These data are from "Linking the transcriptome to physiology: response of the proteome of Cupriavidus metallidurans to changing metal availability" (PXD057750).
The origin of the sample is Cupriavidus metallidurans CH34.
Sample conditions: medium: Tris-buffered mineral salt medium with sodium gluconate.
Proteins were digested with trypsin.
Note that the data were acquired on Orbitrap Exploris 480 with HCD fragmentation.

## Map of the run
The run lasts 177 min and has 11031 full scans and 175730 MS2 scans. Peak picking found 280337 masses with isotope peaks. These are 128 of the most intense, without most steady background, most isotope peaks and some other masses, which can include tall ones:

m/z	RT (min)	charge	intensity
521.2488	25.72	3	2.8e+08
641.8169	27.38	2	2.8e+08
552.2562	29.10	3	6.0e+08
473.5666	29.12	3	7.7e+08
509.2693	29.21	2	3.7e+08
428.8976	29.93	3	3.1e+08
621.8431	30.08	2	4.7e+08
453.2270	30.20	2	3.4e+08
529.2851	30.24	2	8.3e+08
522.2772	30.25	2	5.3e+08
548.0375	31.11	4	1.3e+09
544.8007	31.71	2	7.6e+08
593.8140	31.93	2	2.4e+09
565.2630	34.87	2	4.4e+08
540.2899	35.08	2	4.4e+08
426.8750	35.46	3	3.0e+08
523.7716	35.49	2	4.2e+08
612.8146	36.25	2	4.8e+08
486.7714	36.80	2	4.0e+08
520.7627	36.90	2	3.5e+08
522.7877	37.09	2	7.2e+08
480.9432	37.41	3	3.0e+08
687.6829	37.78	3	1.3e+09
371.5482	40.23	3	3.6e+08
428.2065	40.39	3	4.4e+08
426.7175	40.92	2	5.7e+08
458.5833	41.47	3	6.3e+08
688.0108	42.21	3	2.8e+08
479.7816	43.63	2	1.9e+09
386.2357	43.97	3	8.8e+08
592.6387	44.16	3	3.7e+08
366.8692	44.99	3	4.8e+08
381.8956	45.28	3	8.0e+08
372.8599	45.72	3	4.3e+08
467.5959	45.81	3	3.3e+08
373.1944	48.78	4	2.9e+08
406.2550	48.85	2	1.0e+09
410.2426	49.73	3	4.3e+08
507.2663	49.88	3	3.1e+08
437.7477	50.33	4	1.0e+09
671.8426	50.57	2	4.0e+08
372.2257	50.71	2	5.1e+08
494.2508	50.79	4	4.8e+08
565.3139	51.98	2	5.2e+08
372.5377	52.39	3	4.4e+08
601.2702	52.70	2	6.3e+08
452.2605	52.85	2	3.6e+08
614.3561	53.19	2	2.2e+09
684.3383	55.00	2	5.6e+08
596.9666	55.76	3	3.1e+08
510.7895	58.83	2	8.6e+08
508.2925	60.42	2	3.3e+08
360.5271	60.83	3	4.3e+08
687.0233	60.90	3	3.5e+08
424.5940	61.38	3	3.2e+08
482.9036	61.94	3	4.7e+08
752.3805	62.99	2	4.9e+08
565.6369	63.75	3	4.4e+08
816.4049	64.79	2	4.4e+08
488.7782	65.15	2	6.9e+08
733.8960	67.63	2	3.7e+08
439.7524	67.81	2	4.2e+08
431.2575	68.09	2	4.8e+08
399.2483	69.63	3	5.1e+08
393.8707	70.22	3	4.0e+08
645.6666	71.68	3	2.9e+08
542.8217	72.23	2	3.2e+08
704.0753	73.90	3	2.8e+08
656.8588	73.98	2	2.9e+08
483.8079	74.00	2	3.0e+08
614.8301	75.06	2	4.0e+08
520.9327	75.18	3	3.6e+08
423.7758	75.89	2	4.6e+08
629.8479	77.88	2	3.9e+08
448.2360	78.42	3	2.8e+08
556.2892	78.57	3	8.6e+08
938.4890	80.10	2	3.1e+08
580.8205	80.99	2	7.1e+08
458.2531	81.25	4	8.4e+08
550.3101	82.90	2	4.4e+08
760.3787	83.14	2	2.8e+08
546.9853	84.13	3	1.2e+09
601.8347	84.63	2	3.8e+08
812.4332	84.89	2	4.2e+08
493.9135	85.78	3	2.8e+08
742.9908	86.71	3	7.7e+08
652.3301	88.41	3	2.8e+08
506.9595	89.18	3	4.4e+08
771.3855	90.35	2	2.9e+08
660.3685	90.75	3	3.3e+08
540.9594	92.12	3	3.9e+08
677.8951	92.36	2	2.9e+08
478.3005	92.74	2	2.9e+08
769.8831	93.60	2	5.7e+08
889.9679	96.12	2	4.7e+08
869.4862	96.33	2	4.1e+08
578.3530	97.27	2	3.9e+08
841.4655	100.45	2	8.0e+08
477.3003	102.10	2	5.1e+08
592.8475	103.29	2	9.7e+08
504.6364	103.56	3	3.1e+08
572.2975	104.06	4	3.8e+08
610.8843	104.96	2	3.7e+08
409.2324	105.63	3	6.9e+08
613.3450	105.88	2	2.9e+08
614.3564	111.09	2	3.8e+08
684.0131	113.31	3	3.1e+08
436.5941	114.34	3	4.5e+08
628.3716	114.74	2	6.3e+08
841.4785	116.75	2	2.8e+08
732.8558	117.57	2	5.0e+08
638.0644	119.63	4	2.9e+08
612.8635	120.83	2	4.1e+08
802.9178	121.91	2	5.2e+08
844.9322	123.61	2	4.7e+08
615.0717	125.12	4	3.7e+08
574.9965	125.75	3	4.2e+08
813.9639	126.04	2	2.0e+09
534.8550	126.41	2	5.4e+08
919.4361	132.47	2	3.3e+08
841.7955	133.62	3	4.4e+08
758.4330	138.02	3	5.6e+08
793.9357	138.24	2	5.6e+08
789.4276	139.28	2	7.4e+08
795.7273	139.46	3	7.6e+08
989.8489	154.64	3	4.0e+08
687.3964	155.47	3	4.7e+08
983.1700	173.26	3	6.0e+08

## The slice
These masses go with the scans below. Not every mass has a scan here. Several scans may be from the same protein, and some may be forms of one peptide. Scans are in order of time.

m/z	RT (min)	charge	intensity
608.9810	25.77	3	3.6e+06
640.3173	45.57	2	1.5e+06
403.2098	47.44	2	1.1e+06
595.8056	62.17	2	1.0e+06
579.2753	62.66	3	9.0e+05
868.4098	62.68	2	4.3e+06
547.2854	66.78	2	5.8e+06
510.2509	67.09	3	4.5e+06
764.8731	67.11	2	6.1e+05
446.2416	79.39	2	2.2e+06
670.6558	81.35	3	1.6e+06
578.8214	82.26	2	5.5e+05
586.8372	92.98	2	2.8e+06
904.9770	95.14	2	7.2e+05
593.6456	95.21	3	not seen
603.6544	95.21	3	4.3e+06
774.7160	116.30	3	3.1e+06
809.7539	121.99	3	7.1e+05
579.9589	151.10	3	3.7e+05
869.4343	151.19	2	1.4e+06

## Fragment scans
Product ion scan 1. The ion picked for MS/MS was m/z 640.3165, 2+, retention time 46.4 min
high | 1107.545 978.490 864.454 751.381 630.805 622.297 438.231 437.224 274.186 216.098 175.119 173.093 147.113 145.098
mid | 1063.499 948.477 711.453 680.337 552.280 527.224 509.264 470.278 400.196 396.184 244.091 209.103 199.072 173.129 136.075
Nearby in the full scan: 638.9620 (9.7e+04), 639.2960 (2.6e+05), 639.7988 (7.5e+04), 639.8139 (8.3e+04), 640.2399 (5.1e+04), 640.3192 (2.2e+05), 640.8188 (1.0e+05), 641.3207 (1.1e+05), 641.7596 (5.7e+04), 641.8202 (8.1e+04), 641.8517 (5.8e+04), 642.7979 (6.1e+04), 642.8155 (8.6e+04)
Assigned peaks: immonium Y at 136.075 | a2 at 145.098 | b2 at 173.093 | y1 at 175.119 | internal-EN-CO at 216.098 | internal-EN at 244.091 | y2 at 274.186 | y4 at 552.280 | y5 at 680.337 | y6 at 751.381 | y7 at 864.454 | y8 at 978.490 | y9 at 1107.545
Plausible peptides: {"TAENLAQYDVR": "secure, 99%"}

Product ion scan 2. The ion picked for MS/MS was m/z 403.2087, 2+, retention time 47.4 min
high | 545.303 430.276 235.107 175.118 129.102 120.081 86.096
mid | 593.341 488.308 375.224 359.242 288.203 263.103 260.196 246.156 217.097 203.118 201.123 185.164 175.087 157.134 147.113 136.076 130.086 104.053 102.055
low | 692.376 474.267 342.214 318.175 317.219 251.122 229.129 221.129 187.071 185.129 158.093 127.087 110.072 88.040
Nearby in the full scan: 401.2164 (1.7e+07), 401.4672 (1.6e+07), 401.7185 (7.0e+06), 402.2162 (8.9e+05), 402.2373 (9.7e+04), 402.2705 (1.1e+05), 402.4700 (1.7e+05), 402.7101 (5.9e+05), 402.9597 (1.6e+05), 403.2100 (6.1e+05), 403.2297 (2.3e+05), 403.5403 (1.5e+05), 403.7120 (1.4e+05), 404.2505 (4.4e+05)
Assigned peaks: immonium L/I at 86.096 | immonium D at 88.040 | a1 at 102.055 | immonium M at 104.053 | y1-H2O at 129.102 | y1-NH3 at 130.086 | y1 at 147.113 | b2 at 187.071 | y2 at 260.196 | y3 at 375.224 | y4 at 488.308
Plausible peptides: {"EGMIDLK": "probable, 90%"}

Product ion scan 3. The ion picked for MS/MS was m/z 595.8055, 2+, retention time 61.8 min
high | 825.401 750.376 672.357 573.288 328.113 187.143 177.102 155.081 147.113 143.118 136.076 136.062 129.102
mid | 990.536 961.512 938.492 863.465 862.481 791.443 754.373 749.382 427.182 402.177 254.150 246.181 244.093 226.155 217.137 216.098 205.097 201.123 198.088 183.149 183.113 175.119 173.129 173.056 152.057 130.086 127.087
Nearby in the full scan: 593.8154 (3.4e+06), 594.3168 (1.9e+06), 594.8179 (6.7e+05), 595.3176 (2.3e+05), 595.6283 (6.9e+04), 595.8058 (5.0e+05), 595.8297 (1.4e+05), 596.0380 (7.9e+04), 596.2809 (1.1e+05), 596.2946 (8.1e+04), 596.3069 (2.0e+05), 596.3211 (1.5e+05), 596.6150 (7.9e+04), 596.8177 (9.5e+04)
Assigned peaks: y1-H2O at 129.102 | y1-NH3 at 130.086 | y1 at 147.113 | a2 at 177.102 | b2 at 205.097 | y2 at 246.181 | internal-PDD at 328.113 | b4-H2O at 402.177 | internal-VPDD at 427.182 | y5 at 573.288 | y6 at 672.357
Plausible peptides: {"GFNTVVPDDVK": "secure, 99%"}

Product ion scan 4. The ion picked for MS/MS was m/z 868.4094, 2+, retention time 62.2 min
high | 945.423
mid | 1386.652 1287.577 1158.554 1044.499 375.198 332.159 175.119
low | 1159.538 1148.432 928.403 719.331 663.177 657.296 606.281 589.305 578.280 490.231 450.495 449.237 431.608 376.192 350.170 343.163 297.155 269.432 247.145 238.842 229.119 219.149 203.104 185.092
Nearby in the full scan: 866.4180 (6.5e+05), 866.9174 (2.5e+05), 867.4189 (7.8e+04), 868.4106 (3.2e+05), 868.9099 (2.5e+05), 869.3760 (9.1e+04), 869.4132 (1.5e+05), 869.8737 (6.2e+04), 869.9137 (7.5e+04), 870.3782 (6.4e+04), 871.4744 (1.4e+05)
Assigned peaks: y1 at 175.119 | b2-H2O at 185.092 | b2 at 203.104 | internal-FV-CO at 219.149 | internal-VE at 229.119 | internal-FV at 247.145 | b3-H2O at 332.159 | internal-VEN at 343.163 | b3 at 350.170 | y3 at 375.198 | b4 at 449.237 | y4 at 490.231 | b5 at 578.280 | y7 at 719.331 | y9-NH3 at 928.403 | y9 at 945.423 | y10 at 1044.499 | y11 at 1158.554 | y12 at 1287.577 | y13 at 1386.652
Plausible peptides: {"TTFVENVPESAADAER": "secure, 99%"}

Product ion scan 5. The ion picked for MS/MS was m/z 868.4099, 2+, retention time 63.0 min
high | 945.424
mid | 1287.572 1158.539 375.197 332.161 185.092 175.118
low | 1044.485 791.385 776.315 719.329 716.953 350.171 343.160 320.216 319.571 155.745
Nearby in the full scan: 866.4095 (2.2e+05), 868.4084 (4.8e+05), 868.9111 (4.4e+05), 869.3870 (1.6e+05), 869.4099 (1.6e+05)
Same precursor as scan 4. Recurring here: that scan's b3, y1, y3, y7, y9, y10, y11 and y12.
Assigned peaks: y1 at 175.118 | b2-H2O at 185.092 | b3-H2O at 332.161 | internal-VEN at 343.160 | b3 at 350.171 | y3 at 375.197 | y7 at 719.329 | b7 at 791.385 | y9 at 945.424 | y10 at 1044.485 | y11 at 1158.539 | y12 at 1287.572
Plausible peptides: {"TTFVENVPESAADAER": "secure, 99%"}

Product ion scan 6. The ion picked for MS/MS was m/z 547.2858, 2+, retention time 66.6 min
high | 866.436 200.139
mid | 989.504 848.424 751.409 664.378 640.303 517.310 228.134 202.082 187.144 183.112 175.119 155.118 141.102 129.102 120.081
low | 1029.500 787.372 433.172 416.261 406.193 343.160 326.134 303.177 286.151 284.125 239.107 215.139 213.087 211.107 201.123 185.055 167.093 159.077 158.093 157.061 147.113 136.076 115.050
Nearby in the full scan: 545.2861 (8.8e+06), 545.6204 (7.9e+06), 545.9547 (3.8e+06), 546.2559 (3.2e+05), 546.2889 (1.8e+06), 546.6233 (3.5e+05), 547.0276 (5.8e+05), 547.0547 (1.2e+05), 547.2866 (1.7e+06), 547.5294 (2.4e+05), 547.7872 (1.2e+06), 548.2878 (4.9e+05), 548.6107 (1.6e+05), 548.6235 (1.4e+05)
Assigned peaks: immonium F at 120.081 | y1-NH3 at 158.093 | y1 at 175.119 | internal-TL-CO at 187.144 | a2 at 200.139 | b2-NH3 at 211.107 | internal-TL at 215.139 | b2 at 228.134 | y3-NH3 at 286.151 | y3 at 303.177 | b3-NH3 at 326.134 | b3 at 343.160 | y4 at 416.261 | y5 at 517.310 | y6 at 664.378 | y7 at 751.409 | y8 at 866.436
Plausible peptides: {"NIDSFTLGAR": "secure, 99%"}

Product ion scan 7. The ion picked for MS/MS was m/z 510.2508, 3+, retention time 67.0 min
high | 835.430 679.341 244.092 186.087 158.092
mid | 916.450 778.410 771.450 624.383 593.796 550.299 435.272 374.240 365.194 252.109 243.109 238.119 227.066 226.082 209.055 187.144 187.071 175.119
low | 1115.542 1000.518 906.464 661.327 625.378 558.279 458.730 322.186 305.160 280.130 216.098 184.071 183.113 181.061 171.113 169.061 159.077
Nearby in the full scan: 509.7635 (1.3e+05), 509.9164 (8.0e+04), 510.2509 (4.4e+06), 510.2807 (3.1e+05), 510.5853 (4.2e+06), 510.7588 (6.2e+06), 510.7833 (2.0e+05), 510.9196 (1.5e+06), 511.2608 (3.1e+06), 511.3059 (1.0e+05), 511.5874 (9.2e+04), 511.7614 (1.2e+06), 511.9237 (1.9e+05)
Assigned peaks: a2 at 216.098 | b2-H2O at 226.082 | b2-NH3 at 227.066 | b2 at 244.092 | internal-LHN at 365.194 | y3 at 374.240 | y9^2+ at 558.279 | y10^2+ at 593.796 | y5 at 624.383 | y6 at 771.450 | y8 at 1000.518 | y9 at 1115.542
Plausible peptides: {"DQVADDNFLHNIK": "secure, 99%"}
Probably co-isolated: NAGVEDIFR (2+, m/z 510.76): y1 at 175.119 | b2 at 186.087 | b3 at 243.109 | y2 at 322.186 | y3 at 435.272 | y4 at 550.299 | y5 at 679.341 | y6 at 778.410 | y7 at 835.430 | y8 at 906.464

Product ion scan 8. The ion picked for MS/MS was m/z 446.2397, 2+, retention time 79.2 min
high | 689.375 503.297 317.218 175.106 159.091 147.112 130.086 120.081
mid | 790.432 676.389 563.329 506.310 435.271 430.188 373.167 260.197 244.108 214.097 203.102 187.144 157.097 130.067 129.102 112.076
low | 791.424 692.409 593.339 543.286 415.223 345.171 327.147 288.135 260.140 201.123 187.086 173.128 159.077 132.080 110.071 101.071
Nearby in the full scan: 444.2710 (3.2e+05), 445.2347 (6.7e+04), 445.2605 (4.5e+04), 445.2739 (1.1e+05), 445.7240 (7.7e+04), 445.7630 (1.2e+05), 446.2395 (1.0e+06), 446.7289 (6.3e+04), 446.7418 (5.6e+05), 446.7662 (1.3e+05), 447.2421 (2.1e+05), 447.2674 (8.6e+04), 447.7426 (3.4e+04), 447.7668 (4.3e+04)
Assigned peaks: y1-H2O at 129.102 | y1-NH3 at 130.086 | y1 at 147.112 | immonium W at 159.091 | a2 at 175.106 | b2 at 203.102 | internal-WG at 244.108 | internal-TW-CO at 260.140 | y2 at 260.197 | internal-TW at 288.135 | y3 at 317.218 | internal-WW-CO at 345.171 | internal-WW at 373.167 | internal-WWG at 430.188 | y4 at 503.297 | y5 at 689.375
Plausible peptides: {"TTWWGLK": "secure, 99%"}

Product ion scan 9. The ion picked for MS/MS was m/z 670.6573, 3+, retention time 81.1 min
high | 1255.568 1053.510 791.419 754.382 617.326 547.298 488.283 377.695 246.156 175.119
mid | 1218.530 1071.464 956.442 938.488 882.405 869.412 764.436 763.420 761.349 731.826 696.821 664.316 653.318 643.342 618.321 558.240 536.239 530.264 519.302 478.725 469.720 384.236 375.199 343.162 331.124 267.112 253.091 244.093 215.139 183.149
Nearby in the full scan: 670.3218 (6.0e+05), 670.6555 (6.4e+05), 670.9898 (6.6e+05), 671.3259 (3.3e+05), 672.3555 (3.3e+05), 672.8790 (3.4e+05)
Assigned peaks: y1 at 175.119 | y2 at 246.156 | internal-DH at 253.091 | y3 at 375.199 | y6^2+ at 377.695 | b3 at 384.236 | y8-H2O^2+ at 469.720 | y8^2+ at 478.725 | y4 at 488.283 | a4 at 519.302 | y9^2+ at 536.239 | b4 at 547.298 | y5 at 617.326 | precursor-H2O^3+ at 664.316 | b11^2+ at 696.821 | y12^2+ at 731.826 | y6 at 754.382 | b12^2+ at 761.349 | a6 at 763.420 | b6 at 791.419 | y7 at 869.412 | b14^2+ at 882.405 | b7 at 938.488 | y8 at 956.442 | b8 at 1053.510 | y9 at 1071.464 | y10 at 1218.530 | b10 at 1255.568
Plausible peptides: {"RLNYPFFDSDHELEAR isolated at M+1": "secure, 99%"}

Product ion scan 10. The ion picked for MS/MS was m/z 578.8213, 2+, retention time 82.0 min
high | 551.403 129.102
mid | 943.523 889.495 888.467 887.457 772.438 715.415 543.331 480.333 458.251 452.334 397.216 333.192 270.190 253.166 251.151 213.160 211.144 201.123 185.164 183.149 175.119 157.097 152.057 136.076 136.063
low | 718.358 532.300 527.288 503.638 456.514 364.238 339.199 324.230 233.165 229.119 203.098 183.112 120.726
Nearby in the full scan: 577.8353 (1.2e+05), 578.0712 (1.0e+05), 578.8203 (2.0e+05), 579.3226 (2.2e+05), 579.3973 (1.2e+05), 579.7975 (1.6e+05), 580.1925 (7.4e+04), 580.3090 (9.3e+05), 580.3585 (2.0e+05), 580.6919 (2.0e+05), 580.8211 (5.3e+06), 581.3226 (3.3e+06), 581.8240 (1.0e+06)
Assigned peaks: a2 at 129.102 | b2 at 157.097 | y2 at 333.192 | y4 at 543.331 | y6 at 715.415 | y7 at 772.438 | y8 at 887.457 | y8 M+1 at 888.467
Plausible peptides: {"GVIDGTAPIWK": "secure, 98%"}

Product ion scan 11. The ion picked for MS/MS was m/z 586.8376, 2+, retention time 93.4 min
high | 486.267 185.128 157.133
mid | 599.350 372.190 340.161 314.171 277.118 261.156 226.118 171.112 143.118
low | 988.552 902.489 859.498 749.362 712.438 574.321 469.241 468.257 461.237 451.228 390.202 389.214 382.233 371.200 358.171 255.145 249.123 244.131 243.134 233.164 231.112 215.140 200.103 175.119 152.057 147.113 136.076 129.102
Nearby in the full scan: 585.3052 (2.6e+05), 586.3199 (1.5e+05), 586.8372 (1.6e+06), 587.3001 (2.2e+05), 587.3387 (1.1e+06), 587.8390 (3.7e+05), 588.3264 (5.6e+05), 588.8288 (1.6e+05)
Assigned peaks: nothing assigned
Plausible peptides: not identified

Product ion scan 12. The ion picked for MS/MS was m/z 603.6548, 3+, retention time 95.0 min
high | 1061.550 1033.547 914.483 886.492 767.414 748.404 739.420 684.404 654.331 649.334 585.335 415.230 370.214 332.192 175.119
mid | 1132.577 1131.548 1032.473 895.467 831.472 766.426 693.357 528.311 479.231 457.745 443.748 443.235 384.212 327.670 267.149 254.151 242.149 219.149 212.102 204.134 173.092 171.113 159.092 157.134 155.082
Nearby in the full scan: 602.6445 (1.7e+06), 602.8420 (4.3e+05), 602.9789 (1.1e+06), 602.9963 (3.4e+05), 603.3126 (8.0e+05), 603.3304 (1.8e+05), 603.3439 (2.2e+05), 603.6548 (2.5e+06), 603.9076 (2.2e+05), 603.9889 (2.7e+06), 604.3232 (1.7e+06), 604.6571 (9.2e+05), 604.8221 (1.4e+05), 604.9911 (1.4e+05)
Assigned peaks: b2-H2O at 155.082 | internal-GL at 171.113 | b2 at 173.092 | y2 at 204.134 | internal-PN at 212.102 | b6^2+ at 327.670 | y4 at 332.192 | b7^2+ at 384.212 | y5-CH4SO at 415.230 | b4 at 443.235 | b8^2+ at 457.745 | y5 at 479.231 | y6-CH4SO at 528.311 | y7-CH4SO at 585.335 | y7 at 649.334 | b6 at 654.331 | y8-CH4SO at 684.404 | a7 at 739.420 | y8 at 748.404 | b7 at 767.414 | y9-CH4SO at 831.472 | a8 at 886.492 | y9 at 895.467 | b8 at 914.483 | b9 at 1061.550
Plausible peptides: {"TANRPNIFFVGLM(ox)GAGK": "secure, 99%"}

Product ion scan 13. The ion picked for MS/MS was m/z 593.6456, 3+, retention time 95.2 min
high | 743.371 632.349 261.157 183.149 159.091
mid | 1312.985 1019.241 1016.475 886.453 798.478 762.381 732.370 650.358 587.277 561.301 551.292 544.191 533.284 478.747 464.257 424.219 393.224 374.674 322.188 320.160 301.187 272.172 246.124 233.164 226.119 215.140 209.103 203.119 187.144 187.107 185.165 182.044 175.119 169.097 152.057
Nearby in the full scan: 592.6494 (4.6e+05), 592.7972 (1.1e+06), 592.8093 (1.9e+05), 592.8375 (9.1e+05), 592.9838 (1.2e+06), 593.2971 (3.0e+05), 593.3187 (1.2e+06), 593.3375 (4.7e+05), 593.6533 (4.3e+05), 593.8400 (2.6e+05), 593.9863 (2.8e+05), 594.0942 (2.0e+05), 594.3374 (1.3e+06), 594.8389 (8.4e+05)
Assigned peaks: immonium W at 159.091 | internal-SV-H2O at 169.097 | internal-SV at 187.107 | b2 at 209.103 | y2 at 261.157 | internal-GVY at 320.160 | b3 at 322.188 | b4 at 393.224 | y3 at 424.219 | b5 at 464.257 | b6-H2O at 533.284 | b6 at 551.292 | y4 at 587.277 | b7-H2O at 632.349 | b7 at 650.358 | y6 at 743.371 | y8 at 1016.475
Plausible peptides: {"AHLAASVISWGVYYNK": "secure, 99%"}

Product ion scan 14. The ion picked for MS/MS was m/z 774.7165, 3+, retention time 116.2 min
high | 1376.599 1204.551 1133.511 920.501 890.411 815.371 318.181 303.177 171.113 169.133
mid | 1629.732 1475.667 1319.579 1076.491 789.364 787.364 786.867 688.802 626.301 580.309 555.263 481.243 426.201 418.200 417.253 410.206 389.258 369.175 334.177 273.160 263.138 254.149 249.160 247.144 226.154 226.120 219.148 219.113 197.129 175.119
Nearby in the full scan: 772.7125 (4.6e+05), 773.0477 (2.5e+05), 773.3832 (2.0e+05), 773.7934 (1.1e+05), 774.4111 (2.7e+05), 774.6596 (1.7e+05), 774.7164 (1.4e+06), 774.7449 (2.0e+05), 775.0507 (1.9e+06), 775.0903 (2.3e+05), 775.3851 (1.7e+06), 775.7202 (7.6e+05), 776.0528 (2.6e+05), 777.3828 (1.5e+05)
Assigned peaks: internal-PV-CO at 169.133 | b2 at 171.113 | y1 at 175.119 | internal-PV at 197.129 | internal-AF at 219.113 | internal-FV-CO at 219.148 | internal-FV at 247.144 | internal-GPV at 254.149 | internal-VY at 263.138 | y3 at 303.177 | b3 at 318.181 | internal-YIG at 334.177 | internal-PVGD at 369.175 | a4 at 389.258 | internal-FVY at 410.206 | b4 at 417.253 | y4 at 418.200 | internal-AFVY at 481.243 | y5 at 555.263 | b5 at 580.309 | y6 at 626.301 | y13^2+ at 688.802 | y15^2+ at 786.867 | y15^2+ M+1 at 787.364 | y7 at 789.364 | y16^2+ at 815.371 | y8 at 890.411 | y9 at 1076.491 | y10 at 1133.511 | y11 at 1204.551 | y12 at 1319.579 | y13 at 1376.599 | y14 at 1475.667 | y16 at 1629.732
Plausible peptides: {"VAFVYIGPVGDAGWTYAHDAGR": "secure, 99%"}

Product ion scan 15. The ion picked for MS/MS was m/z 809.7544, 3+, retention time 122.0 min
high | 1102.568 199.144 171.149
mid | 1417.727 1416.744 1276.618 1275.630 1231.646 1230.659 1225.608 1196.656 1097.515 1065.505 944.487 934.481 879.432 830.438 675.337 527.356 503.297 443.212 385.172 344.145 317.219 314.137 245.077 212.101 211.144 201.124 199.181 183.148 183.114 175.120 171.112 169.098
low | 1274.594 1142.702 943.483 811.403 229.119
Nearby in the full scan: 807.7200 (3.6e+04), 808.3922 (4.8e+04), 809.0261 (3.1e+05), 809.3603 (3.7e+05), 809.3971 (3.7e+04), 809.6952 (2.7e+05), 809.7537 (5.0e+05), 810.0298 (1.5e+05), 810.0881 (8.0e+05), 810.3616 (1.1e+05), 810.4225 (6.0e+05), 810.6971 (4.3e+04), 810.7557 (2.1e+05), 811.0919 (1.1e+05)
Assigned peaks: internal-GL at 171.112 | a2 at 171.149 | b2 at 199.144 | internal-VE-CO at 201.124 | internal-PN at 212.101 | internal-VE at 229.119 | internal-ED at 245.077 | y3 at 317.219 | internal-VED at 344.145 | b4 at 443.212 | y4 at 503.297 | y15-H2O^2+ at 934.481 | y15^2+ at 943.483 | y9 at 1102.568 | y10 at 1230.659 | y11 at 1416.744
Plausible peptides: {"VVEDVLNNQWKPNTTWWGLK": "probable, 90%"}

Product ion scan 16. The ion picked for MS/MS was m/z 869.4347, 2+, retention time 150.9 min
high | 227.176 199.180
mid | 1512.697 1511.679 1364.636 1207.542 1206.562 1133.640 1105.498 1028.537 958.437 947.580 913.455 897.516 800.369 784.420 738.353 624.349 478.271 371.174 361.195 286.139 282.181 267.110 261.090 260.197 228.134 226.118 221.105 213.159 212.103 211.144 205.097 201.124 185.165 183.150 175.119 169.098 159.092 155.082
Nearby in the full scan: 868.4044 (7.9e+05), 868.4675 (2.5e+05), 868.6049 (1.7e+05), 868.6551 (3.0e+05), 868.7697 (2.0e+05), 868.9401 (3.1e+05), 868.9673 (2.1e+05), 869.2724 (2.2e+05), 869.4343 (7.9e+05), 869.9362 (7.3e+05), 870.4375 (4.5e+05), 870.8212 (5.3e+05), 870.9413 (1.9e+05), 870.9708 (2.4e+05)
Assigned peaks: a2 at 199.180 | internal-FG at 205.097 | b2 at 227.176 | y2 at 260.197 | internal-ME at 261.090 | y4 at 478.271 | y6 at 738.353 | y8 at 958.437 | y9 at 1105.498 | y10 at 1206.562 | y12 at 1364.636 | y13 at 1511.679
Plausible peptides: {"LIFGTTFGYMESMLK": "secure, 99%"}

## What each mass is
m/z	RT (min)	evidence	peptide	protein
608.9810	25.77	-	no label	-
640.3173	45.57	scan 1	TAENLAQYDVR	Uncharacterized ABC-type transport system, periplasmic component/surface lipoprotein (Q1LQ96)
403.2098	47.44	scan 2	EGMIDLK	Uncharacterized ABC-type transport system, periplasmic component/surface lipoprotein (Q1LQ96)
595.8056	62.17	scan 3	GFNTVVPDDVK	Uncharacterized ABC-type transport system, periplasmic component/surface lipoprotein (Q1LQ96)
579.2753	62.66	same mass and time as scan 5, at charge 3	TTFVENVPESAADAER	Uncharacterized ABC-type transport system, periplasmic component/surface lipoprotein (Q1LQ96)
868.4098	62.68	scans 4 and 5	TTFVENVPESAADAER	Uncharacterized ABC-type transport system, periplasmic component/surface lipoprotein (Q1LQ96)
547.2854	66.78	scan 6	NIDSFTLGAR	Uncharacterized ABC-type transport system, periplasmic component/surface lipoprotein (Q1LQ96)
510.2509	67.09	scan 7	DQVADDNFLHNIK	Uncharacterized ABC-type transport system, periplasmic component/surface lipoprotein (Q1LQ96)
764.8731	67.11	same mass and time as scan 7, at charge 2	DQVADDNFLHNIK	Uncharacterized ABC-type transport system, periplasmic component/surface lipoprotein (Q1LQ96)
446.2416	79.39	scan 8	TTWWGLK	Uncharacterized ABC-type transport system, periplasmic component/surface lipoprotein (Q1LQ96)
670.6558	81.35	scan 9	RLNYPFFDSDHELEAR isolated at M+1	aroK
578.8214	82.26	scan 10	GVIDGTAPIWK	Uncharacterized ABC-type transport system, periplasmic component/surface lipoprotein (Q1LQ96)
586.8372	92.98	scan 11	no label	-
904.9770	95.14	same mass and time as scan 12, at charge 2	TANRPNIFFVGLM(ox)GAGK	aroK
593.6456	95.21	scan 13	AHLAASVISWGVYYNK	Uncharacterized ABC-type transport system, periplasmic component/surface lipoprotein (Q1LQ96)
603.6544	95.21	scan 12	TANRPNIFFVGLM(ox)GAGK	aroK
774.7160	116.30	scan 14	VAFVYIGPVGDAGWTYAHDAGR	Uncharacterized ABC-type transport system, periplasmic component/surface lipoprotein (Q1LQ96)
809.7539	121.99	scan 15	VVEDVLNNQWKPNTTWWGLK	Uncharacterized ABC-type transport system, periplasmic component/surface lipoprotein (Q1LQ96)
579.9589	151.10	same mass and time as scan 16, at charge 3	LIFGTTFGYMESMLK	Uncharacterized ABC-type transport system, periplasmic component/surface lipoprotein (Q1LQ96)
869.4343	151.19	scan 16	LIFGTTFGYMESMLK	Uncharacterized ABC-type transport system, periplasmic component/surface lipoprotein (Q1LQ96)

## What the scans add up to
- Scans 1, 2, 3, 4, 5, 6, 7, 8, 10, 13, 14, 15 and 16: 12 peptides of Uncharacterized ABC-type transport system, periplasmic component/surface lipoprotein (Rmet_0794, Q1LQ96). These scans cover residues 51-72, 85-100, 112-126, 144-154, 189-198, 269-322, 331-341 and 356-368 of its 380 residues.
- Scans 9 and 12: 2 peptides of Shikimate kinase (aroK, Q1LI87). These scans cover residues 32-48 and 58-73 of its 229 residues.